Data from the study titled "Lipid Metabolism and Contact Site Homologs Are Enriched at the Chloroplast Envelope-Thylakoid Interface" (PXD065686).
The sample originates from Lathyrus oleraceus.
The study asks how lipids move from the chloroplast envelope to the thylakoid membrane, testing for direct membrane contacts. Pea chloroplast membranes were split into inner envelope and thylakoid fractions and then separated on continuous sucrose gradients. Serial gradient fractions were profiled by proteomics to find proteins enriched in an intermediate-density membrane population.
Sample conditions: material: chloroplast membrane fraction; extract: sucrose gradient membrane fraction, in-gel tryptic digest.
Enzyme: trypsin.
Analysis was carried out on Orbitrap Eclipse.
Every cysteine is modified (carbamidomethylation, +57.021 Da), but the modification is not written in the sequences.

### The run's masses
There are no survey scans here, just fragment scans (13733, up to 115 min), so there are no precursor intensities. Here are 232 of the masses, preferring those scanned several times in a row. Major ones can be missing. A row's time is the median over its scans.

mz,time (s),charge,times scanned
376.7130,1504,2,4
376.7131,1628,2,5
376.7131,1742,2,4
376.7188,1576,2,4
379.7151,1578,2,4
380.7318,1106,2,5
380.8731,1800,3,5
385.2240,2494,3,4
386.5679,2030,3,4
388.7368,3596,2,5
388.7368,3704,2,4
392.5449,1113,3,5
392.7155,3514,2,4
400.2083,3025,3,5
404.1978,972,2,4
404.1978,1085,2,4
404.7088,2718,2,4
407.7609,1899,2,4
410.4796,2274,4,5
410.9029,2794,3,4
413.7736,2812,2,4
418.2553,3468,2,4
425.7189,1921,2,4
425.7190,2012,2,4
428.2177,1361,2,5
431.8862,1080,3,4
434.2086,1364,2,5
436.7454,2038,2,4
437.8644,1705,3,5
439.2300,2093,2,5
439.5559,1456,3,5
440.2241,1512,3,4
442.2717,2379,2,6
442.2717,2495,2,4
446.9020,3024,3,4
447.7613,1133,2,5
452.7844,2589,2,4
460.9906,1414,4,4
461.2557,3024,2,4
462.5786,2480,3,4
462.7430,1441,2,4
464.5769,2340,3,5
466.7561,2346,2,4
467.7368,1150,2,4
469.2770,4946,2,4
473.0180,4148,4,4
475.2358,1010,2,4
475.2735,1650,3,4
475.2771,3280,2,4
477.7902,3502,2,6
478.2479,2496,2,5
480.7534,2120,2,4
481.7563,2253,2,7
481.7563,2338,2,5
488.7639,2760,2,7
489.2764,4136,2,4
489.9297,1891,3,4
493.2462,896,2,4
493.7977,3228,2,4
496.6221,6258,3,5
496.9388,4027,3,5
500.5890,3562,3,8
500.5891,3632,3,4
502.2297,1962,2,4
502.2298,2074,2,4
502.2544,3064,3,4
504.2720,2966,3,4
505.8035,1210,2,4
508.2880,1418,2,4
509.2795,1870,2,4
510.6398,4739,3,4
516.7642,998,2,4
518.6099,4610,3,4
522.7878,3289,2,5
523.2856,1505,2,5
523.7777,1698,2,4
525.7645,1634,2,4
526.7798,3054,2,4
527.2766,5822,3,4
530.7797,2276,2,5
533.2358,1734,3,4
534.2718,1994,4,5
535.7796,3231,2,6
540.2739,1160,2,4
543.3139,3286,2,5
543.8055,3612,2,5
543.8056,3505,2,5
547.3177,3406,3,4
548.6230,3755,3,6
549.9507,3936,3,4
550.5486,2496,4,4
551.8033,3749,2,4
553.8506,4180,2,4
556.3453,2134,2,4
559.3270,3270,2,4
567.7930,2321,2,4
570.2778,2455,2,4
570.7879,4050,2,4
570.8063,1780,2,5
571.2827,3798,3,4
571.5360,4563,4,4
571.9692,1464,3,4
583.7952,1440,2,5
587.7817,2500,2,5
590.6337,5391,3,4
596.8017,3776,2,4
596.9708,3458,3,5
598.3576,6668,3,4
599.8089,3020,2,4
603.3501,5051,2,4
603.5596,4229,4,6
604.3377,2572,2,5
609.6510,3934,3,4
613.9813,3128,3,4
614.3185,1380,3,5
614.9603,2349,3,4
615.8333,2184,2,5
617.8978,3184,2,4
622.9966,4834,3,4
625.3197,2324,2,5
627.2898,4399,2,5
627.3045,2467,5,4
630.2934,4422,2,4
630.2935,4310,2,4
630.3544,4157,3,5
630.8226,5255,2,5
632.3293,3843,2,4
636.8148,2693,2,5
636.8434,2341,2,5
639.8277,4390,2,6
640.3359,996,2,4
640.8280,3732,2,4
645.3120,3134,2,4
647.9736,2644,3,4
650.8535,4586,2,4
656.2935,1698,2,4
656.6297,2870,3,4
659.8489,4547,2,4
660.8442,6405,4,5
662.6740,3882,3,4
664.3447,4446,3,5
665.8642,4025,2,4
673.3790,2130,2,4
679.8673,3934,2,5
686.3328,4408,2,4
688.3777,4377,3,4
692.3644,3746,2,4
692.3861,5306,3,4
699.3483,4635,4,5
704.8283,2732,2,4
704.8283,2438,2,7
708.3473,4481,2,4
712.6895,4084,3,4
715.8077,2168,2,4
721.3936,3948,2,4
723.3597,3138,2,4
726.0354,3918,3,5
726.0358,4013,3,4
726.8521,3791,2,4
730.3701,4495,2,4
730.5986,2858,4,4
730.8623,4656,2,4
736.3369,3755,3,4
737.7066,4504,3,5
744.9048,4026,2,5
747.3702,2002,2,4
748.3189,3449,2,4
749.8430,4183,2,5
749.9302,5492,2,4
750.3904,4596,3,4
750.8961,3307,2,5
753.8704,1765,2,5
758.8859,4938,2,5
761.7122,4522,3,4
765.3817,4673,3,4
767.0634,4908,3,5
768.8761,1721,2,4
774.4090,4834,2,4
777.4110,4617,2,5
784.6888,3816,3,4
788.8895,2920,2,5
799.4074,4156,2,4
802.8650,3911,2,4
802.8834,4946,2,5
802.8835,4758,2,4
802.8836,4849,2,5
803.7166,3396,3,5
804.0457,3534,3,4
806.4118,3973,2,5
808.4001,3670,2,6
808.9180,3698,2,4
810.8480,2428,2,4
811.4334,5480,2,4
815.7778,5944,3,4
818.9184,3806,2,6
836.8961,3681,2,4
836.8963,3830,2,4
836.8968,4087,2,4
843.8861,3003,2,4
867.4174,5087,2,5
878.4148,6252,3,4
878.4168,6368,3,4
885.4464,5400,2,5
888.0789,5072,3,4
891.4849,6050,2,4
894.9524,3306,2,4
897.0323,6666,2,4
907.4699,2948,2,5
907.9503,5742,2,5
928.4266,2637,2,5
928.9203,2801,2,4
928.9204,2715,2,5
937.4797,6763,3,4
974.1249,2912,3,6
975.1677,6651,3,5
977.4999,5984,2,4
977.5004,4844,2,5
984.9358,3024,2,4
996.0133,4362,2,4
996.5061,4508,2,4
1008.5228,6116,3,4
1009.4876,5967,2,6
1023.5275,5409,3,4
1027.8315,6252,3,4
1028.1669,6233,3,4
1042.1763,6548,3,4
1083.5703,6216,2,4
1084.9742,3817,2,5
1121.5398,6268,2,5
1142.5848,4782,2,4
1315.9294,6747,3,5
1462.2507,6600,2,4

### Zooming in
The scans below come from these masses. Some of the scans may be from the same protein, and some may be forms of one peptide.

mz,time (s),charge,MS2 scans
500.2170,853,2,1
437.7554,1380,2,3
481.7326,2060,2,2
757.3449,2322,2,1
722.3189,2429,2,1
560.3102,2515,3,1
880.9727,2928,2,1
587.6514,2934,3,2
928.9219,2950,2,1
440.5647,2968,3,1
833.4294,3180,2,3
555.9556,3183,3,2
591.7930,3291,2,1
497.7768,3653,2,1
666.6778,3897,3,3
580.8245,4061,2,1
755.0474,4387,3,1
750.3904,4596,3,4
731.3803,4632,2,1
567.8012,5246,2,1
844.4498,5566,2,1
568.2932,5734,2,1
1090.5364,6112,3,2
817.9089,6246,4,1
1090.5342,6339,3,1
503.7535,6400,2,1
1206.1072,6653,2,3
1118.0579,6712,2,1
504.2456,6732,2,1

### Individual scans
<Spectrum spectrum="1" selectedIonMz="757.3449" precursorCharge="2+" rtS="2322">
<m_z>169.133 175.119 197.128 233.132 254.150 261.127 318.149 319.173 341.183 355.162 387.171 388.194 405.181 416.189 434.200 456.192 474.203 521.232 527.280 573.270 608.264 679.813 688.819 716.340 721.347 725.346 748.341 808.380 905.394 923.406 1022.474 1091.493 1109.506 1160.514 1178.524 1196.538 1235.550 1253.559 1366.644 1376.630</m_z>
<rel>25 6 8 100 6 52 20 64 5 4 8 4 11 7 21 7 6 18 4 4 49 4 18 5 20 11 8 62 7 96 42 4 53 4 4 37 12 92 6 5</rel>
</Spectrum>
Potential peptides:
1) M(ox)LGSSVDSLSSN(deam)GSR, very strong, 99%
Assignments: y1 +R = 175.119, y3 +GS = 319.173, y4 +N(deam) = 434.200, y5 +S = 521.232, y6 +S = 608.264, y7 +L = 721.347, y8 +S = 808.380, y9 +D = 923.406, y10 +V = 1022.474, y11 +S = 1109.506, y12 +S = 1196.538, y13 +G = 1253.559, y14 +L = 1366.644, b2 +M(ox)L = 261.127, b3 +G = 318.149, b4 +S = 405.181, y4-H2O = 416.189, y9-H2O = 905.394, y11-H2O = 1091.493, y12-H2O = 1178.524, y13-H2O = 1235.550, b2-CH4SO = 197.128, b3-CH4SO = 254.150, b4-CH4SO = 341.183, b4-H2O = 387.171, b5-H2O = 474.203, b6-CH4SO = 527.280, b6-H2O = 573.270, a2 = 233.132, prec-CH4SO(2+) = 725.346, prec-H2O(2+) = 748.341

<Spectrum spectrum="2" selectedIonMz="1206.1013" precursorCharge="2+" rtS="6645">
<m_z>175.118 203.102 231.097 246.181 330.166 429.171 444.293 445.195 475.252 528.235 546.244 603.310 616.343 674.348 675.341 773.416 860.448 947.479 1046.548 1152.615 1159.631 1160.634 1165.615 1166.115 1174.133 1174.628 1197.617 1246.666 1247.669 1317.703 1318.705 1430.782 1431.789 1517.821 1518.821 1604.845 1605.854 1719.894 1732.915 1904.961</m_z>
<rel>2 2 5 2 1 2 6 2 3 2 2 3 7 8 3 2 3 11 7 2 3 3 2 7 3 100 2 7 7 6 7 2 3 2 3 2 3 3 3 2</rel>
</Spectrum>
Potential peptides:
1) TEVDTFNSSLASLVSSVAQNDVK, very strong, 99%
Assignments: y2 +VK = 246.181, y4 +ND = 475.252, y5 +Q = 603.310, y6 +A = 674.348, y7 +V = 773.416, y8 +S = 860.448, y9 +S = 947.479, y10 +V = 1046.548, y11 +L = 1159.631, y12 +S = 1246.666, y13 +A = 1317.703, y14 +L = 1430.782, y15 +S = 1517.821, y16 +S = 1604.845, b2 +TE = 231.097, b3 +V = 330.166, b4 +D = 445.195, b5 +T = 546.244, b5-H2O = 528.235, a2 = 203.102, int AQND = 429.171, y11 iso1 = 1160.634, y12 iso1 = 1247.669, y13 iso1 = 1318.705, y14 iso1 = 1431.789, y15 iso1 = 1518.821, y16 iso1 = 1605.854

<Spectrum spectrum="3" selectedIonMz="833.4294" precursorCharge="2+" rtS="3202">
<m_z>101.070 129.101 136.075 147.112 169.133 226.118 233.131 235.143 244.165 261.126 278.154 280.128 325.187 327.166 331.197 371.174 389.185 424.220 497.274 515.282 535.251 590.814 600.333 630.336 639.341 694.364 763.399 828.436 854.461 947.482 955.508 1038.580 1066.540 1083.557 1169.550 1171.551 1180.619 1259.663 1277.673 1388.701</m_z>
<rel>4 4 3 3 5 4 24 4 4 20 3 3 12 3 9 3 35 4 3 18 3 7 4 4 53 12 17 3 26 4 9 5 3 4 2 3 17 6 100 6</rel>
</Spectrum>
Potential peptides:
1) M(ox)IQPPQTPLEPSPSK, very strong, 99%
Assignments: y1 +K = 147.112, y3 +PS = 331.197, y5 +PS = 515.282, y8 +PLE = 854.461, y9 +T = 955.508, y10 +Q = 1083.557, y11 +P = 1180.619, y11(2+) = 590.814, y12 +P = 1277.673, y12(2+) = 639.341, b2 +M(ox)I = 261.126, b3 +Q = 389.185, y1-H2O = 129.101, y5-H2O = 497.274, y10-NH3 = 1066.540, y12-H2O = 1259.663, y12-H2O(2+) = 630.336, y13-NH3 = 1388.701, y13-H2O(2+) = 694.364, b3-CH4SO = 325.187, b3-H2O = 371.174, a2 = 233.131, int QP = 226.118, int PQT = 327.166, int PPQT = 424.220, imm(Q) = 101.070

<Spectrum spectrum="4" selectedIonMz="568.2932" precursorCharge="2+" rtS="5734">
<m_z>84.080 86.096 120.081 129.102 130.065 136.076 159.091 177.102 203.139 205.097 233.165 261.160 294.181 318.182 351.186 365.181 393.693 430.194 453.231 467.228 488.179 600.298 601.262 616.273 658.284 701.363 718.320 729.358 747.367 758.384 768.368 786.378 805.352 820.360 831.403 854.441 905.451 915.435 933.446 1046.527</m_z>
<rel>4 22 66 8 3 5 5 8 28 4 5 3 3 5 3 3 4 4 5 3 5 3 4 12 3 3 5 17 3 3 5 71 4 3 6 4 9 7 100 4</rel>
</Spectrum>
Potential peptides:
1) KN(deam)GEWLGFLA, strong, 95%
Assignments: y2 +LA = 203.139, b4 = 430.194, b5 +W = 616.273, b6 +L = 729.358, b6(2+) = 365.181, b7 +G = 786.378, b7(2+) = 393.693, b8 +F = 933.446, b8(2+) = 467.228, b9 +L = 1046.527, b7-H2O = 768.368, b8-H2O = 915.435, a6 = 701.363, a7 = 758.384, a8 = 905.451, int GF-CO = 177.102, int GF = 205.097, int FL-CO = 233.165, int FL = 261.160, int LGF = 318.182, int N(deam)GEW = 488.179, imm(K-NH3) = 84.080, imm(L/I) = 86.096, imm(F) = 120.081, imm(W) = 159.091

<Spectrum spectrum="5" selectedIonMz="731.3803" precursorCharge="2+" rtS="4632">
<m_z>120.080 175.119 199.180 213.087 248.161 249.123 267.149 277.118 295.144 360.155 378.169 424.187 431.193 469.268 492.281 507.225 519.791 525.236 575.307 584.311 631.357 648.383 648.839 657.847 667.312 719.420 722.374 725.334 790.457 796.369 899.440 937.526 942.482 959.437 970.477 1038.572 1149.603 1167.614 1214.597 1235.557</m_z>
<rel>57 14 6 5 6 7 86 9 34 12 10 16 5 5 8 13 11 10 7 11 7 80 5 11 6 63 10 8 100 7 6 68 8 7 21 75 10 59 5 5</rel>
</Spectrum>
Potential peptides:
1) FFETFAAPFTKR, very strong, 99%
Assignments: y1 +R = 175.119, y5 = 648.383, y6 +A = 719.420, y7 +A = 790.457, y8 +F = 937.526, y8(2+) = 469.268, y9 +T = 1038.572, y9(2+) = 519.791, y10 +E = 1167.614, y10(2+) = 584.311, y11(2+) +F = 657.847, b2 +FF = 295.144, b3 +E = 424.187, b4 +T = 525.236, y5-NH3 = 631.357, y10-H2O = 1149.603, y10-H2O(2+) = 575.307, y11-H2O(2+) = 648.839, b4-H2O = 507.225, b6-H2O = 725.334, b7-H2O = 796.369, a2 = 267.149, prec-H2O(2+) = 722.374, int TF = 249.123, int FE = 277.118, int FET-H2O = 360.155, int FET = 378.169, imm(F) = 120.080

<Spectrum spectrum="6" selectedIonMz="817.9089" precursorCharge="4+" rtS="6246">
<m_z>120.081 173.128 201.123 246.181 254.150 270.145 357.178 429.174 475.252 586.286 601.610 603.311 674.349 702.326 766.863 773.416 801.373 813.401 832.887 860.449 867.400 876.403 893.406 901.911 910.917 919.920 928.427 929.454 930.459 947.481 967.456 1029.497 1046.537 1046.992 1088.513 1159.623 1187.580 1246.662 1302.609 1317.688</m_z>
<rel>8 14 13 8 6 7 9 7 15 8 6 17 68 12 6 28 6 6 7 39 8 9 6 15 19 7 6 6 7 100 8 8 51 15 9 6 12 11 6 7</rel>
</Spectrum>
Relative to scan 2, the neutral mass is about 857.42 Da heavier. The peaks in common include that scan's y4, y5, y6, y7, y8, y9, y11 and y12. Shifted by that mass: scan 2's b2 to 1088.513 (b10 here), b3 to 1187.580 (b11 here), b4 to 1302.609 (b12 here).
Potential peptides:
1) LSSSPEEKTEVDTFNSSLASLVSSVAQNDVK, very strong, 99%
Assignments: y2 +VK = 246.181, y4 +ND = 475.252, y5 +Q = 603.311, y6 +A = 674.349, y7 +V = 773.416, y8 +S = 860.449, y9 +S = 947.481, y11 +LV = 1159.623, y12 +S = 1246.662, b2 +LS = 201.123, b10 = 1088.513, b11 +V = 1187.580, b12 +D = 1302.609, b13(2+) +T = 702.326, b15(2+) +FN = 832.887, b16(2+) +S = 876.403, b17(2+) +S = 919.920, y5-NH3 = 586.286, y9-NH3 = 930.459, b3-H2O = 270.145, b4-H2O = 357.178, b14-H2O(2+) = 766.863, b16-H2O(2+) = 867.400, b17-H2O(2+) = 910.917, b18-H2O(2+) = 967.456, b20-NH3(2+) = 1046.992, a2 = 173.128, prec-H2O(4+) = 813.401, int AQND = 429.174, imm(F) = 120.081

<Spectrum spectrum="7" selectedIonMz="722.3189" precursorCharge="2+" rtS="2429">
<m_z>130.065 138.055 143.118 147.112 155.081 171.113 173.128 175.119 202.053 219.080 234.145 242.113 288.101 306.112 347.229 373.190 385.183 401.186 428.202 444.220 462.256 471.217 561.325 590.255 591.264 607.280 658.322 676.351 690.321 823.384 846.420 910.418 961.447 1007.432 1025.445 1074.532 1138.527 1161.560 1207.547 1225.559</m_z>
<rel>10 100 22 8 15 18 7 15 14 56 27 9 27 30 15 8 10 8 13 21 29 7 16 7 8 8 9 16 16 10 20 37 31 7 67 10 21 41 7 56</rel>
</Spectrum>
Potential peptides:
1) AM(ox)SLDSM(ox)DVDLSK, very strong, 99%
Assignments: y1 +K = 147.112, y2 +S = 234.145, y3 +L = 347.229, y4 +D = 462.256, y5 +V = 561.325, y6 +D = 676.351, y7 +M(ox) = 823.384, y8 +S = 910.418, y9 +D = 1025.445, y10 +L = 1138.527, y11 +S = 1225.559, b2 +AM(ox) = 219.080, b3 +S = 306.112, y8-CH4SO = 846.420, y9-CH4SO = 961.447, y9-H2O = 1007.432, y10-CH4SO = 1074.532, y11-CH4SO = 1161.560, y11-H2O = 1207.547, b2-CH4SO = 155.081, b3-CH4SO = 242.113, b3-H2O = 288.101, b4-H2O = 401.186, prec-CH4SO(2+) = 690.321

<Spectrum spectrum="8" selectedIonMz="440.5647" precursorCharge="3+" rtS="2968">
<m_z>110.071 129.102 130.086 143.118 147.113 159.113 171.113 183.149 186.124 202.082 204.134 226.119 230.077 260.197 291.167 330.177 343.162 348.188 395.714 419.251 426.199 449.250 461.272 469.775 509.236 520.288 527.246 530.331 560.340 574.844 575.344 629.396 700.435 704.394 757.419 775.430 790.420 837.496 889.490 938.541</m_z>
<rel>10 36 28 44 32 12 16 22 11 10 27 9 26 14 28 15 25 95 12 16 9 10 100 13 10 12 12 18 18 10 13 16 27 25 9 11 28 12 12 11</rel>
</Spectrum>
Potential peptides:
1) NDLTTAGSVLGSGK, very strong, 99%
Assignments: y1 +K = 147.113, y2 +G = 204.134, y3 +S = 291.167, y4 +G = 348.188, y5 +L = 461.272, y6 +V = 560.340, y8 +GS = 704.394, y9 +A = 775.430, b2 +ND = 230.077, b3 +L = 343.162, y1-H2O = 129.102, y1-NH3 = 130.086, y2-H2O = 186.124, y4-H2O = 330.177, y9-H2O = 757.419, b4-H2O = 426.199, b5-H2O = 527.246, a2 = 202.082
Looks chimeric with: VAPLTHAVGNVLK (3+), giving b2 = 171.113, y2 = 260.197, y5 = 530.331, y6 = 629.396, y7 = 700.435, y8 = 837.496, y9 = 938.541

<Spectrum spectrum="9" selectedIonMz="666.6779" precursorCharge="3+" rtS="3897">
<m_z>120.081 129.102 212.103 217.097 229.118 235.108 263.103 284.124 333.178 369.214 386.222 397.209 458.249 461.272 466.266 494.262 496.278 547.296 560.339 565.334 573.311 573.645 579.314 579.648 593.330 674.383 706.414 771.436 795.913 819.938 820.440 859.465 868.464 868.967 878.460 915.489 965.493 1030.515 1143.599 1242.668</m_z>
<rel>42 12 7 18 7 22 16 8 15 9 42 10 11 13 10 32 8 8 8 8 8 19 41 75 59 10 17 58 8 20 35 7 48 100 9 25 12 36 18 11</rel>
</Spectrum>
Potential peptides:
1) FDPPEGIVIDGSPNVKGEK, very strong, 99%
Assignments: y3 +GEK = 333.178, y4 +K = 461.272, y5 +V = 560.339, y6 +N = 674.383, y7 +P = 771.436, y7(2+) = 386.222, y9 +GS = 915.489, y9(2+) = 458.249, y10 +D = 1030.515, y11 +I = 1143.599, y12 +V = 1242.668, y16(2+) = 819.938, y17(2+) +P = 868.464, y17(3+) = 579.314, b2 +FD = 263.103, y1-H2O = 129.102, y17-H2O(2+) = 859.465, a2 = 235.108, int PN = 212.103, int ID = 229.118, int PEG = 284.124, int PEGI = 397.209, int PPEGI = 494.262, int PEGIV = 496.278, int PPEGIV = 593.330, imm(F) = 120.081, y17(3+) iso1 = 579.648, y16(2+) iso1 = 820.440

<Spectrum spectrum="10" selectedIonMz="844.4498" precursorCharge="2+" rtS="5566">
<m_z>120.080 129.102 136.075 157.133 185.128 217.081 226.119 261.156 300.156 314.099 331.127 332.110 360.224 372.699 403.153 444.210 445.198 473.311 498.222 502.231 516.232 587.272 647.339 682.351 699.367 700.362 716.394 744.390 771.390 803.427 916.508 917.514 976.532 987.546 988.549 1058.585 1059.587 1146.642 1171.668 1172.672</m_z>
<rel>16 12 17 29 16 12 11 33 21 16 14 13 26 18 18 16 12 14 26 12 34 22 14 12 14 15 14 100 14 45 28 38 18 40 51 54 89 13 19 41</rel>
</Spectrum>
Potential peptides:
1) KDAEAIAEDINRTLK as its M+1 isotope, moderate, 75%
2) anything else, very weak, 25%
Assignments: y8 = 988.549, y9 +A = 1059.587, y10 +I = 1172.672, b4 = 444.210, b7 +AIA = 699.367, y1-H2O = 129.102, b2-H2O = 226.119, b5-NH3 = 498.222, b7-NH3 = 682.351

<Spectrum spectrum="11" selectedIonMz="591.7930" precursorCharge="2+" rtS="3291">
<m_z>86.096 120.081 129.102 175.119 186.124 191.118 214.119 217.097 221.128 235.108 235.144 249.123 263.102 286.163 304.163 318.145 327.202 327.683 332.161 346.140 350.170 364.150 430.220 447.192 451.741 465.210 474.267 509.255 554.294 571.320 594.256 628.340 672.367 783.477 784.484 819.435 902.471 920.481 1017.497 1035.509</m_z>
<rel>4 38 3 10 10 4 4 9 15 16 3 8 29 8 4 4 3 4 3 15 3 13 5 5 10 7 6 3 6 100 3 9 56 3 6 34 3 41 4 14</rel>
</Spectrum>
Potential peptides:
1) FDTFTPAVER, very strong, 99%
Assignments: y1 +R = 175.119, y2 +E = 304.163, y4 +AV = 474.267, y5 +P = 571.320, y5(2+) = 286.163, y6 +T = 672.367, y7 +F = 819.435, y8 +T = 920.481, y9 +D = 1035.509, b2 +FD = 263.102, b3 +T = 364.150, y5-NH3 = 554.294, y6-H2O(2+) = 327.683, y8-H2O = 902.471, y8-H2O(2+) = 451.741, y9-H2O = 1017.497, y9-H2O(2+) = 509.255, b3-H2O = 346.140, b5-H2O = 594.256, a2 = 235.108, int TF-CO = 221.128, int TF = 249.123, int TFT-H2O = 332.161, int TFT = 350.170, imm(F) = 120.081

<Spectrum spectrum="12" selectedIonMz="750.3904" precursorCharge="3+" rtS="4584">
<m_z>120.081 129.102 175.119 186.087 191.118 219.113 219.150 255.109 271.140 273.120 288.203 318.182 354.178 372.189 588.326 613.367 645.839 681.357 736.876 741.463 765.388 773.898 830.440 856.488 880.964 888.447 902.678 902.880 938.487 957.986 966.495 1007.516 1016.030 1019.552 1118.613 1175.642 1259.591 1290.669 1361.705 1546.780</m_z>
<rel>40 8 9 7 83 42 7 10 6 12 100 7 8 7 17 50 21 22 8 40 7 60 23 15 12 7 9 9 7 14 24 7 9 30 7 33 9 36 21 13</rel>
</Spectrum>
Potential peptides: unassigned

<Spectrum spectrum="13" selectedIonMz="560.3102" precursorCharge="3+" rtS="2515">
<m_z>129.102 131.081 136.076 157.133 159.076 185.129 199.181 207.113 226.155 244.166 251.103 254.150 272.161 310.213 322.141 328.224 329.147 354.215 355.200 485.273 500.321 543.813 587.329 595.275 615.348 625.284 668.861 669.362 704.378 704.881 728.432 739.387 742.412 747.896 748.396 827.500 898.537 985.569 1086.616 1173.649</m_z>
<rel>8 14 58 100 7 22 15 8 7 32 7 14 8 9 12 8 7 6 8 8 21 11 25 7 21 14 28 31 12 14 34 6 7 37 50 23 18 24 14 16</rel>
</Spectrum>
Potential peptides:
1) ALSAYSTSAVIDKQPK, strong, 90%
Assignments: y2 +PK = 244.166, y4 +KQ = 500.321, y5 +D = 615.348, y6 +I = 728.432, y7 +V = 827.500, y8 +A = 898.537, y9 +S = 985.569, y10 +T = 1086.616, y10(2+) = 543.813, y11 +S = 1173.649, y11(2+) = 587.329, y12(2+) +Y = 668.861, y13(2+) +A = 704.378, y14(2+) +S = 747.896, b2 +AL = 185.129, b3 +S = 272.161, y1-H2O = 129.102, y2-H2O = 226.155, y3-H2O = 354.215, y3-NH3 = 355.200, y14-NH3(2+) = 739.387, b3-H2O = 254.150, a2 = 157.133, int SA-CO = 131.081, int SA = 159.076, int YS = 251.103, int SAY = 322.141, int IDKQ = 485.273, imm(Y) = 136.076, y12(2+) iso1 = 669.362, y13(2+) iso1 = 704.881, y14(2+) iso1 = 748.396

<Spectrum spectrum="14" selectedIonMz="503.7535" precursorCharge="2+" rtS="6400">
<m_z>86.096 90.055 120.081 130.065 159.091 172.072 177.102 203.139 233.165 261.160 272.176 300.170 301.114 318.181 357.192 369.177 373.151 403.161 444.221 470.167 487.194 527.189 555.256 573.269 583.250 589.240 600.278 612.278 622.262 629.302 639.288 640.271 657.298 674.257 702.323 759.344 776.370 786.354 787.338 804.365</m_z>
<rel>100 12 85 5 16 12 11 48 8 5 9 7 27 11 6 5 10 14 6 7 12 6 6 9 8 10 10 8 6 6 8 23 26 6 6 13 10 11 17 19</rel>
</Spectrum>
Against scan 4, this peptide measures about 129.08 Da lighter. The peaks in common include scan 4's y2. Moved by the same mass: that scan's b4 to 301.114 (b3 here), b5 to 487.194 (b4 here), b6 to 600.278 (b5 here), b7 to 657.298 (b6 here), b8 to 804.365 (b7 here).
Potential peptides:
1) NGEWLGFLA, very strong, 99%
Assignments: y1 +A = 90.055, y2 +L = 203.139, b2 +NG = 172.072, b3 +E = 301.114, b4 +W = 487.194, b5 +L = 600.278, b6 +G = 657.298, b7 +F = 804.365, b4-NH3 = 470.167, b5-NH3 = 583.250, b6-H2O = 639.288, b6-NH3 = 640.271, b7-H2O = 786.354, b7-NH3 = 787.338, a6 = 629.302, a7 = 776.370, int FL-CO = 233.165, int FL = 261.160, int WL-CO = 272.176, int WL = 300.170, int LGF = 318.181, int WLG = 357.192, int GEW = 373.151, imm(L/I) = 86.096, imm(F) = 120.081, imm(W) = 159.091

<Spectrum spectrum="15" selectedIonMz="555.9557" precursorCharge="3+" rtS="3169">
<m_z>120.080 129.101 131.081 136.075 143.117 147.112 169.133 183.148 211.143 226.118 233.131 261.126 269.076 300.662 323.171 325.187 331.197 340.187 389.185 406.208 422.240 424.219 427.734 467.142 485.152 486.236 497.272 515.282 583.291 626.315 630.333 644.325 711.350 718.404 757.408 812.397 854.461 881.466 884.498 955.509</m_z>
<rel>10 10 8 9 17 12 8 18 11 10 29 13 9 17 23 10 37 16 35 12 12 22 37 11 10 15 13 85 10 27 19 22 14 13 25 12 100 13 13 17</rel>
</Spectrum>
The same neutral mass as scan 3, in a different charge state. Shared peaks include that scan's b2, b3, y1, y3, y5, y8 and y9.
Potential peptides:
1) M(ox)IQPPQTPLEPSPSK, very strong, 99%
Assignments: y1 +K = 147.112, y3 +PS = 331.197, y5 +PS = 515.282, y6 +E = 644.325, y7 +L = 757.408, y8 +P = 854.461, y8(2+) = 427.734, y9 +T = 955.509, b2 +M(ox)I = 261.126, b3 +Q = 389.185, b4 +P = 486.236, b5 +P = 583.291, b6 +Q = 711.350, b7 +T = 812.397, y1-H2O = 129.101, y5-H2O = 497.272, y6-H2O = 626.315, y12-H2O(2+) = 630.333, b3-CH4SO = 325.187, b4-CH4SO = 422.240, a2 = 233.131, int PL-CO = 183.148, int PL = 211.143, int QP = 226.118, int QPP = 323.171, int PLE = 340.187, int PPQT = 424.219

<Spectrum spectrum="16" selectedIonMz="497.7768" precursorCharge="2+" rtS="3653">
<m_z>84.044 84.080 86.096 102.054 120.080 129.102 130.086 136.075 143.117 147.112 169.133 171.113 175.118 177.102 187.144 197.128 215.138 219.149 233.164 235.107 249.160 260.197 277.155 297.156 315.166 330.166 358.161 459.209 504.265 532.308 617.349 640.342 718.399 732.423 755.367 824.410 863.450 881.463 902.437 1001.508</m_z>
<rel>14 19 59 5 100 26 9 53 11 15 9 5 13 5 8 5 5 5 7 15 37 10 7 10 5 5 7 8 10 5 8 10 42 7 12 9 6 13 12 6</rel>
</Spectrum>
Potential peptides:
1) LYTLDELK, very strong, 99%
Assignments: y1 +K = 147.112, y2 +L = 260.197, y4 +DE = 504.265, y5 +L = 617.349, y6 +T = 718.399, y7 +Y = 881.463, b2 +LY = 277.155, y1-H2O = 129.102, y1-NH3 = 130.086, y7-H2O = 863.450, a2 = 249.160, int TL-CO = 187.144, int TL-H2O = 197.128, int TL = 215.138, int TLD = 330.166, int LDE = 358.161, int TLDE = 459.209, imm(E-H2O) = 84.044, imm(K-NH3) = 84.080, imm(L/I) = 86.096, imm(E) = 102.054, imm(Y) = 136.075

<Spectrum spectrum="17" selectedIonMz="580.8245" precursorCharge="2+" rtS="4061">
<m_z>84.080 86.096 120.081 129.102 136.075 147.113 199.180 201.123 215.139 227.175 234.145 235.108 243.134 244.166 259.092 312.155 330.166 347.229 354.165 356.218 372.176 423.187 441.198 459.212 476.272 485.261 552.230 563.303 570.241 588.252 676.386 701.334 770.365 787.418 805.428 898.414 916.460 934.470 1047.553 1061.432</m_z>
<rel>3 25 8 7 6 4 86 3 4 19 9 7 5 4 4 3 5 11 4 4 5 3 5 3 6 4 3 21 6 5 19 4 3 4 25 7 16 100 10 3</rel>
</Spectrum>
Potential peptides:
1) LIEELSELSK, very strong, 99%
Assignments: y1 +K = 147.113, y2 +S = 234.145, y3 +L = 347.229, y4 +E = 476.272, y5 +S = 563.303, y6 +L = 676.386, y7 +E = 805.428, y8 +E = 934.470, y9 +I = 1047.553, b2 +LI = 227.175, b3 +E = 356.218, b4 +E = 485.261, y1-H2O = 129.102, y7-H2O = 787.418, y8-H2O = 916.460, a2 = 199.180, int LS = 201.123, int IE-CO = 215.139, int IE = 243.134, int EE = 259.092, int ELS-H2O = 312.155, int ELS = 330.166, int IEE-H2O = 354.165, int IEE = 372.176, imm(K-NH3) = 84.080, imm(L/I) = 86.096

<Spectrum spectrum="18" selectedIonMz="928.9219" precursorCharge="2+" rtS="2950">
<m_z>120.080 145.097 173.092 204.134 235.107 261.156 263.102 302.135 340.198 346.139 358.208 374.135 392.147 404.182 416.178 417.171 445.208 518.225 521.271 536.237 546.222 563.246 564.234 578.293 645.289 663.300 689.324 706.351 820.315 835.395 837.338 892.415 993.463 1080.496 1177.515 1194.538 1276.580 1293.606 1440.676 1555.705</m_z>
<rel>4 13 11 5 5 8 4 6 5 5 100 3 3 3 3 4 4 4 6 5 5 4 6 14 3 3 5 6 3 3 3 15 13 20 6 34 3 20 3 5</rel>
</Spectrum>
Potential peptides: no peptide assigned
Seems to contain ions of: TAENFVNSTGEQGYPGGK (2+), giving b2 = 173.092, y2 = 204.134, y3 = 261.156, b3 = 302.135, y4 = 358.208, b4 = 416.178, y5 = 521.271, b5 = 563.246, y6 = 578.293, y7 = 706.351, y8 = 835.395, y9 = 892.415, y10 = 993.463, y11 = 1080.496, y12 = 1194.538, y13 = 1293.606, y14 = 1440.676

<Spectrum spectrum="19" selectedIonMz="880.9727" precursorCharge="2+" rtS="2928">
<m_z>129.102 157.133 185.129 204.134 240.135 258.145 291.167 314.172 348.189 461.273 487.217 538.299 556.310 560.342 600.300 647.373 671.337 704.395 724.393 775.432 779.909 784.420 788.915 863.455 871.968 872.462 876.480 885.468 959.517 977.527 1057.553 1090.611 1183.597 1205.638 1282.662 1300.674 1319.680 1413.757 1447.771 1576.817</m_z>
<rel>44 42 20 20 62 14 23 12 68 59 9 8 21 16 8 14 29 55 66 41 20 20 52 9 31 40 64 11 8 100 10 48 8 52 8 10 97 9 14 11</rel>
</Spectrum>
Against scan 8, the neutral mass is about 441.26 Da heavier. Shared peaks include that scan's y2, y3, y4, y5, y6, y8 and y9. Moved by the same mass: that scan's b2 to 671.337 (b6 here), b3 to 784.420 (b7 here).
Potential peptides:
1) AIEKNDLTTAGSVLGSGK, very strong, 99%
Assignments: y2 +GK = 204.134, y3 +S = 291.167, y4 +G = 348.189, y5 +L = 461.273, y6 +V = 560.342, y7 +S = 647.373, y8 +G = 704.395, y9 +A = 775.432, y10 +T = 876.480, y11 +T = 977.527, y12 +L = 1090.611, y13 +D = 1205.638, y14 +N = 1319.680, y15 +K = 1447.771, y15(2+) = 724.393, y16 +E = 1576.817, y16(2+) = 788.915, b2 +AI = 185.129, b3 +E = 314.172, b5 +KN = 556.310, b6 +D = 671.337, b7 +L = 784.420, b8 +T = 885.468, b10 +TA = 1057.553, b13 +GSV = 1300.674, b14 +L = 1413.757, y1-H2O = 129.102, y11-H2O = 959.517, y16-H2O(2+) = 779.909, b5-H2O = 538.299, b12-H2O = 1183.597, b13-H2O = 1282.662, a2 = 157.133, prec-H2O(2+) = 871.968, prec-NH3(2+) = 872.462, int EK-H2O = 240.135, int EK = 258.145, int EKND = 487.217

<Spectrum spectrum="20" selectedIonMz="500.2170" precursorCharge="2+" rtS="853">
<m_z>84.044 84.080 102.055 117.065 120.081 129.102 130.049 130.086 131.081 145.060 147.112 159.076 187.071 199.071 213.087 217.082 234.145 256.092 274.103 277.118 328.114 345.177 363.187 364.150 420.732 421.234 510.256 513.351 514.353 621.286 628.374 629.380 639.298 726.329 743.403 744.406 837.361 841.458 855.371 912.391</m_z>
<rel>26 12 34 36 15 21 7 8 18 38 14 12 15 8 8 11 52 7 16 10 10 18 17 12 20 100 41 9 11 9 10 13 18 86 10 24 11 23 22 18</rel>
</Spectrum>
Potential peptides:
1) SGESEFESK, very strong, 99%
Assignments: y1 +K = 147.112, y2 +S = 234.145, y3 +E = 363.187, y4 +F = 510.256, y5 +E = 639.298, y6 +S = 726.329, y7 +E = 855.371, y8 +G = 912.391, b2 +SG = 145.060, b3 +E = 274.103, y1-H2O = 129.102, y1-NH3 = 130.086, y3-H2O = 345.177, y5-H2O = 621.286, y7-H2O = 837.361, b3-H2O = 256.092, a2 = 117.065, int GE-CO = 159.076, int GE = 187.071, int ES-H2O = 199.071, int ES = 217.082, int EF = 277.118, int SEF = 364.150, imm(E-H2O) = 84.044, imm(K-NH3) = 84.080, imm(E) = 102.055, imm(F) = 120.081

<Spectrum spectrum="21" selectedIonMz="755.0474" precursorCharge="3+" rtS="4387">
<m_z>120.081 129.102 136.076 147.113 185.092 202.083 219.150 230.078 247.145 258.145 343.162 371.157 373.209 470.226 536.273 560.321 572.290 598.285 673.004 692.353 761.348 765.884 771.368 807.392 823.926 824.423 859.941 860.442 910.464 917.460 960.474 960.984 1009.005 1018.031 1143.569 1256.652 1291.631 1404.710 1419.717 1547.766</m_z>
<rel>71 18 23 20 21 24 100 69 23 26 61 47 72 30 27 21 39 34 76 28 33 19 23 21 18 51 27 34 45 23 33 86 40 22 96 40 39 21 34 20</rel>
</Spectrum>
Relative to scan 8, the neutral mass is about 943.45 Da heavier. Recurring here: that scan's b2, b3 and y1. Moved by the same mass: scan 8's y4 to 1291.631 (y12 here), y5 to 1404.710 (y13 here).
Potential peptides:
1) NDLTTAGSVLGSGKDATDWVQK, strong, 90%
Assignments: y1 +K = 147.113, y4 +WVQ = 560.321, y12 = 1291.631, y13 +L = 1404.710, y16(2+) +GSV = 824.423, y17(2+) +A = 859.941, y18(2+) +T = 910.464, y19(2+) +T = 960.984, b2 +ND = 230.078, b3 +L = 343.162, y1-H2O = 129.102, y2-NH3 = 258.145, b6-H2O = 598.285, a2 = 202.083, y17(2+) iso1 = 860.442

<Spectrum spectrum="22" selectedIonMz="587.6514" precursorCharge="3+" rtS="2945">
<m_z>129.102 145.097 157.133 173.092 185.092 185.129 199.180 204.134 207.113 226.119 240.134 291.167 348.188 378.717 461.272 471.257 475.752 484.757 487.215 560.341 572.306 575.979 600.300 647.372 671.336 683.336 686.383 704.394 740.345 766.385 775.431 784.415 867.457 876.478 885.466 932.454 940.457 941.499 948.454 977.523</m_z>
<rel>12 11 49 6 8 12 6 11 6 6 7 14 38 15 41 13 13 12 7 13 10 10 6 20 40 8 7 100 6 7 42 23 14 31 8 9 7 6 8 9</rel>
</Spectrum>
Same neutral mass as scan 19, at another charge and at about the same time. Shared peaks include scan 19's y4, y5, y6, y7, y8, y9, y10 and y11.
Potential peptides:
1) AIEKNDLTTAGSVLGSGK, very strong, 99%
Assignments: y2 +GK = 204.134, y3 +S = 291.167, y4 +G = 348.188, y5 +L = 461.272, y6 +V = 560.341, y7 +S = 647.372, y8 +G = 704.394, y9 +A = 775.431, y10 +T = 876.478, y11 +T = 977.523, b2 +AI = 185.129, b6 = 671.336, b7 +L = 784.415, b8 +T = 885.466, y1-H2O = 129.102, y8-H2O = 686.383, b8-H2O = 867.457, b9-H2O(2+) = 484.757, a2 = 157.133, int TA-CO = 145.097, int TA = 173.092, int KNDL = 471.257, int EKND = 487.215

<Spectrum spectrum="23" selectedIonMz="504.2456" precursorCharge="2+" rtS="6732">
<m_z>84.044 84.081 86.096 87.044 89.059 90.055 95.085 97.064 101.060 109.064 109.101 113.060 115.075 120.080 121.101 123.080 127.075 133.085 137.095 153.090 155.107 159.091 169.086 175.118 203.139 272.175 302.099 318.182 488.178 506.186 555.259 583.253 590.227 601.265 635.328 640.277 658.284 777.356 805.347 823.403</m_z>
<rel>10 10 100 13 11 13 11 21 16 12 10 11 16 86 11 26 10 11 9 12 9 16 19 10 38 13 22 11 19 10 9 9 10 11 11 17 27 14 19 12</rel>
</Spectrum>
Against scan 14, the neutral mass is about 0.98 Da heavier. The peaks in common include that scan's y1 and y2. Shifted by that mass: that scan's b3 to 302.099, b4 to 488.178, b5 to 601.265, b6 to 658.284, b7 to 805.347.
Potential peptides:
1) N(deam)GEWLGFLA, very strong, 98%
Assignments: y1 +A = 90.055, y2 +L = 203.139, b3 +N(deam)GE = 302.099, b4 +W = 488.178, b5 +L = 601.265, b6 +G = 658.284, b7 +F = 805.347, b5-H2O = 583.253, b6-H2O = 640.277, a7 = 777.356, int LGF = 318.182, imm(E-H2O) = 84.044, imm(L/I) = 86.096, imm(F) = 120.080, imm(W) = 159.091

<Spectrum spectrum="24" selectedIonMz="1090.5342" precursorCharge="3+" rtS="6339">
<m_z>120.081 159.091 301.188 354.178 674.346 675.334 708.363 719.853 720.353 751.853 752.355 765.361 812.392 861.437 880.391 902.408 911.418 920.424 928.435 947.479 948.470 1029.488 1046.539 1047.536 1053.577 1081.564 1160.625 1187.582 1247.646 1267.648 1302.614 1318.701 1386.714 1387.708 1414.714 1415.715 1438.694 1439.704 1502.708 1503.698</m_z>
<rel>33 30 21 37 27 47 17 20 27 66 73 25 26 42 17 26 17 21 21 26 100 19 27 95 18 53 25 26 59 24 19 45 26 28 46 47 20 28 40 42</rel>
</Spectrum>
Relative to scan 6, this peptide measures about 0.97 Da heavier. The peaks in common include scan 6's b11 and b12. Shifted by that mass: that scan's y6 to 675.334, y8 to 861.437, y9 to 948.470, y12 to 1247.646.
Potential peptides:
1) LSSSPEEKTEVDTFNSSLASLVSSVAQN(deam)DVK, weak, 55%
2) LSSSPEEKTEVDTFNSSLASLVSSVAQ(deam)NDVK, very weak, 30%
Assignments, assuming the first: y6 = 675.334, y8 +SV = 861.437, y9 +S = 948.470, y10 +V = 1047.536, y11 +L = 1160.625, y12 +S = 1247.646, y13 +A = 1318.701, b11 = 1187.582, b12 +D = 1302.614, y27-NH3(2+) = 1439.704, b17-NH3(2+) = 911.418, b29-H2O(2+) = 1503.698, imm(F) = 120.081

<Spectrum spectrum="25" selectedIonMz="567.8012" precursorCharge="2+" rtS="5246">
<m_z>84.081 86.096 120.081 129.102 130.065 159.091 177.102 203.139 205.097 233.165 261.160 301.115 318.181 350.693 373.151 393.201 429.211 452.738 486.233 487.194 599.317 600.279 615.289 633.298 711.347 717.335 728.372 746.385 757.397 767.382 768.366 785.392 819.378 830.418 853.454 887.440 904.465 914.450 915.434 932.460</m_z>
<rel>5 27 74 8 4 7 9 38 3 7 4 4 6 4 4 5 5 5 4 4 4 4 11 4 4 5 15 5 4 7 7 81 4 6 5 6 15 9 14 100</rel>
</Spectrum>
Against scan 4, the neutral mass is about 0.98 Da lighter. Recurring here: scan 4's y2. Moved by the same mass, divided by the ion's charge: scan 4's b4 to 429.211, b5 to 615.289, b6 to 728.372, b7 to 785.392, b7(2+) to 393.201.
Potential peptides:
1) KNGEWLGFLA, very strong, 99%
Assignments: y2 +LA = 203.139, b4 = 429.211, b5 +W = 615.289, b6 +L = 728.372, b7 +G = 785.392, b7(2+) = 393.201, b8 +F = 932.460, b6-NH3 = 711.347, b7-H2O = 767.382, b7-NH3 = 768.366, b8-H2O = 914.450, b8-NH3 = 915.434, a7 = 757.397, a8 = 904.465, int GF-CO = 177.102, int GF = 205.097, int FL-CO = 233.165, int FL = 261.160, int NGE = 301.115, int LGF = 318.181, int GEW = 373.151, int GEWL = 486.233, int NGEW = 487.194, imm(K-NH3) = 84.081, imm(L/I) = 86.096, imm(F) = 120.081, imm(W) = 159.091

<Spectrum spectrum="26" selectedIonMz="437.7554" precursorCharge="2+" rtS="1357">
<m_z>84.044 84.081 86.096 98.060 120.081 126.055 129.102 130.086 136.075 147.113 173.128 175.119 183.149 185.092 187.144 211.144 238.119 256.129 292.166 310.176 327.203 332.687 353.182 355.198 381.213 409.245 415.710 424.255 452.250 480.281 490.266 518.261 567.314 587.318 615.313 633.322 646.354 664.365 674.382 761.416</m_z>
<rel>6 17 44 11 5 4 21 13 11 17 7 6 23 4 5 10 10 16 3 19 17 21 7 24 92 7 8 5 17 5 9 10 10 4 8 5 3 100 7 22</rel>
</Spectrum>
Potential peptides:
1) IPPSAVYK, very strong, 99%
Assignments: y1 +K = 147.113, y2 +Y = 310.176, y3 +V = 409.245, y4 +A = 480.281, y5 +S = 567.314, y6 +P = 664.365, y6(2+) = 332.687, y7 +P = 761.416, y7(2+) = 381.213, b2 +IP = 211.144, y1-H2O = 129.102, y1-NH3 = 130.086, y2-H2O = 292.166, y6-H2O = 646.354, a2 = 183.149, int PS = 185.092, int PSA-H2O = 238.119, int PSA = 256.129, int PPSA = 353.182, int PSAV = 355.198, int PPSAV = 452.250, int PSAVY = 518.261, int PPSAVY = 615.313, imm(K-NH3) = 84.081, imm(L/I) = 86.096, imm(Y) = 136.075

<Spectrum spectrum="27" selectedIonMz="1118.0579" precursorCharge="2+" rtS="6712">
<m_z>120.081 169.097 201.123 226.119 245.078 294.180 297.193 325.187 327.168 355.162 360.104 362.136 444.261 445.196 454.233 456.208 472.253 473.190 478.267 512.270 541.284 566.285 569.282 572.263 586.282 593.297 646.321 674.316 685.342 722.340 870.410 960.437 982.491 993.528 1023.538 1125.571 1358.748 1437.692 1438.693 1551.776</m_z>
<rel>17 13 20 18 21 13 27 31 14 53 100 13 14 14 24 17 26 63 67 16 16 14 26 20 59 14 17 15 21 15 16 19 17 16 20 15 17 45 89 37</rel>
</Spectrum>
Potential peptides:
1) DEDLLVLPTDAALFEDPSFK, very strong, 99%
Assignments: y2 +FK = 294.180, y4 +PS = 478.267, y5 +D = 593.297, y6 +E = 722.340, y8 +LF = 982.491, y13 = 1437.692, b2 +DE = 245.078, b3 +D = 360.104, b4 +L = 473.190, b6 +LV = 685.342, a4 = 445.196, int PTDAA = 456.208, imm(F) = 120.081

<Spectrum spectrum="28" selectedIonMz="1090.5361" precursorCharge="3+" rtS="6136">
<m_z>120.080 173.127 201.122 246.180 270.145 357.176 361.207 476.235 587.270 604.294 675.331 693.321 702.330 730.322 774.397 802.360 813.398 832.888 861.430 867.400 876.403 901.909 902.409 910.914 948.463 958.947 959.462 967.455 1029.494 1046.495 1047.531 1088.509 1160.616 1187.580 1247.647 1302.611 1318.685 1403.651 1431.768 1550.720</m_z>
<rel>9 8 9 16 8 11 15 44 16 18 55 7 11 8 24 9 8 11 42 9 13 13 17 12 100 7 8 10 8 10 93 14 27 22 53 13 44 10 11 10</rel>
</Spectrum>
Compared with scan 6, the neutral mass is about 0.98 Da heavier. Shared peaks include scan 6's b2, b10, b11, b12, b13(2+), b15(2+), b16(2+) and y2. Shifted by that mass: scan 6's y4 to 476.235, y5 to 604.294, y6 to 675.331, y7 to 774.397, y8 to 861.430.
Potential peptides:
1) LSSSPEEKTEVDTFNSSLASLVSSVAQN(deam)DVK, very strong, 99%
Assignments: y2 +VK = 246.180, y3 +D = 361.207, y4 +N(deam) = 476.235, y5 +Q = 604.294, y6 +A = 675.331, y7 +V = 774.397, y8 +S = 861.430, y9 +S = 948.463, y10 +V = 1047.531, y11 +L = 1160.616, y12 +S = 1247.647, y13 +A = 1318.685, y14 +L = 1431.768, b2 +LS = 201.122, b7 = 730.322, b9 +KT = 959.462, b10 +E = 1088.509, b11 +V = 1187.580, b12 +D = 1302.611, b13 +T = 1403.651, b13(2+) = 702.330, b14 +F = 1550.720, b15(2+) +N = 832.888, b16(2+) +S = 876.403, y5-NH3 = 587.270, b3-H2O = 270.145, b4-H2O = 357.176, b13-H2O(2+) = 693.321, b16-H2O(2+) = 867.400, b17-H2O(2+) = 910.914, b18-H2O(2+) = 967.455, b20-H2O(2+) = 1046.495, a2 = 173.127, imm(F) = 120.080

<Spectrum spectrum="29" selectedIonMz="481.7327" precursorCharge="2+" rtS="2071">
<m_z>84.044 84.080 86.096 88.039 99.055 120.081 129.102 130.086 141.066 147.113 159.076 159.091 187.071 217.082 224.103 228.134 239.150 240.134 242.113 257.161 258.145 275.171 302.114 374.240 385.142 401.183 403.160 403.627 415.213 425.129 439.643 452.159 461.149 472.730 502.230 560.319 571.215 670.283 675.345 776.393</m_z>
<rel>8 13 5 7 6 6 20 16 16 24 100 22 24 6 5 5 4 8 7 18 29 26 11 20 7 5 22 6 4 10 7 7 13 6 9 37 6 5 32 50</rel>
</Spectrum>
Potential peptides:
1) DATDWVQK, very strong, 99%
Assignments: y1 +K = 147.113, y2 +Q = 275.171, y3 +V = 374.240, y4 +W = 560.319, y5 +D = 675.345, y6 +T = 776.393, b2 +DA = 187.071, y1-H2O = 129.102, y1-NH3 = 130.086, y2-H2O = 257.161, y2-NH3 = 258.145, y7-H2O(2+) = 415.213, b5-H2O = 571.215, b6-H2O = 670.283, a1 = 88.039, a2 = 159.076, prec-H2O(2+) = 472.730, int TD = 217.082, int VQ = 228.134, int DW = 302.114, int DWV = 401.183, int TDW = 403.160, int TDWV = 502.230, imm(Q-NH3) = 84.044, imm(K-NH3) = 84.080, imm(W) = 159.091

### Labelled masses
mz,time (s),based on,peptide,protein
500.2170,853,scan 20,SGESEFESK,Phosphoglycerate mutase family protein (A0A9D4X9C5)
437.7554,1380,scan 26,IPPSAVYK,Phosphoglycerate mutase family protein (A0A9D4X9C5)
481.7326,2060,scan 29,DATDWVQK,Maintenance of Photosystem II under High light 2 C-terminal domain-containing protein (A0A9D4X9L1)
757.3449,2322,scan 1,M(ox)LGSSVDSLSSN(deam)GSR,CGL160/ATPI domain-containing protein (A0A9D4ZZC8)
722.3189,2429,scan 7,AM(ox)SLDSM(ox)DVDLSK,CGL160/ATPI domain-containing protein (A0A9D4ZZC8)
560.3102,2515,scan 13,ALSAYSTSAVIDKQPK,LOW protein: ammonium transporter 1-like protein (A0A9D4WAY2)
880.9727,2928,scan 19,AIEKNDLTTAGSVLGSGK,Maintenance of Photosystem II under High light 2 C-terminal domain-containing protein (A0A9D4X9L1)
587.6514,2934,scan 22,AIEKNDLTTAGSVLGSGK,Maintenance of Photosystem II under High light 2 C-terminal domain-containing protein (A0A9D4X9L1)
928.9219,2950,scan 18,no label,-
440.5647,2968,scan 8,NDLTTAGSVLGSGK,Maintenance of Photosystem II under High light 2 C-terminal domain-containing protein (A0A9D4X9L1)
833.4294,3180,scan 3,M(ox)IQPPQTPLEPSPSK,CGL160/ATPI domain-containing protein (A0A9D4ZZC8)
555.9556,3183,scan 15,M(ox)IQPPQTPLEPSPSK,CGL160/ATPI domain-containing protein (A0A9D4ZZC8)
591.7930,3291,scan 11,FDTFTPAVER,"Zeaxanthin epoxidase, chloroplastic (A0A9D4XFT2)"
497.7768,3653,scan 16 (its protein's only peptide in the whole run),LYTLDELK,Stress regulated protein (A0A9D4XMU2) (rests on one peptide)
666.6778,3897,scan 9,FDPPEGIVIDGSPNVKGEK,L-ascorbate peroxidase (A0A9D4WQH1)
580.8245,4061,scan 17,LIEELSELSK,Chaperone protein dnaJ A6 (A0A9D4WQT0)
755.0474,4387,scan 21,NDLTTAGSVLGSGKDATDWVQK,Maintenance of Photosystem II under High light 2 C-terminal domain-containing protein (A0A9D4X9L1)
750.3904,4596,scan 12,no label,-
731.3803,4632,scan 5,FFETFAAPFTKR,Photosystem I reaction center subunit VI (A0A9D4X5D8)
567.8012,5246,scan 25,KNGEWLGFLA,Protein PROTON GRADIENT REGULATION 5 (A0A9D5A785)
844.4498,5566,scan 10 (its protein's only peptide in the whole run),KDAEAIAEDINRTLK as its M+1 isotope (uncertain),"indole-3-pyruvate monooxygenase (A0A9D4WUY7), if the peptide is right (rests on one peptide)"
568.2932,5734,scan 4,KN(deam)GEWLGFLA,Protein PROTON GRADIENT REGULATION 5 (A0A9D5A785)
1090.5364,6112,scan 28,LSSSPEEKTEVDTFNSSLASLVSSVAQN(deam)DVK,Maintenance of Photosystem II under High light 2 C-terminal domain-containing protein (A0A9D4X9L1)
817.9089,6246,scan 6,LSSSPEEKTEVDTFNSSLASLVSSVAQNDVK,Maintenance of Photosystem II under High light 2 C-terminal domain-containing protein (A0A9D4X9L1)
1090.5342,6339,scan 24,LSSSPEEKTEVDTFNSSLASLVSSVAQN(deam)DVK (site uncertain),Maintenance of Photosystem II under High light 2 C-terminal domain-containing protein (A0A9D4X9L1)
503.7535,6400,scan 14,NGEWLGFLA,Protein PROTON GRADIENT REGULATION 5 (A0A9D5A785)
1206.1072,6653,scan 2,TEVDTFNSSLASLVSSVAQNDVK,Maintenance of Photosystem II under High light 2 C-terminal domain-containing protein (A0A9D4X9L1)
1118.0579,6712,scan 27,DEDLLVLPTDAALFEDPSFK,L-ascorbate peroxidase (A0A9D4WQH1)
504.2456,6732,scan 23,N(deam)GEWLGFLA,Protein PROTON GRADIENT REGULATION 5 (A0A9D5A785)

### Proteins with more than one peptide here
- Scans 1, 3, 7 and 15: 3 peptides of CGL160/ATPI domain-containing protein (KIW84_073667, A0A9D4ZZC8). These scans cover residues 89-103, 115-127 and 252-266 of its 343 residues.
- Scans 2, 6, 8, 19, 21, 22, 24, 28 and 29: 6 peptides of Maintenance of Photosystem II under High light 2 C-terminal domain-containing protein (KIW84_041312, A0A9D4X9L1). These scans cover residues 123-148 and 156-186 of its 215 residues.
- Scans 4, 14, 23 and 25: 2 peptides of Protein PROTON GRADIENT REGULATION 5 (KIW84_063419, A0A9D5A785). These scans cover residues 118-127 of its 127 residues.
- Scans 9 and 27: 2 peptides of L-ascorbate peroxidase (KIW84_052616, A0A9D4WQH1). These scans cover residues 314-333 and 364-382 of its 442 residues.
- Scans 20 and 26: 2 peptides of Phosphoglycerate mutase family protein (KIW84_041825, A0A9D4X9C5). These scans cover residues 94-102 and 293-300 of its 308 residues.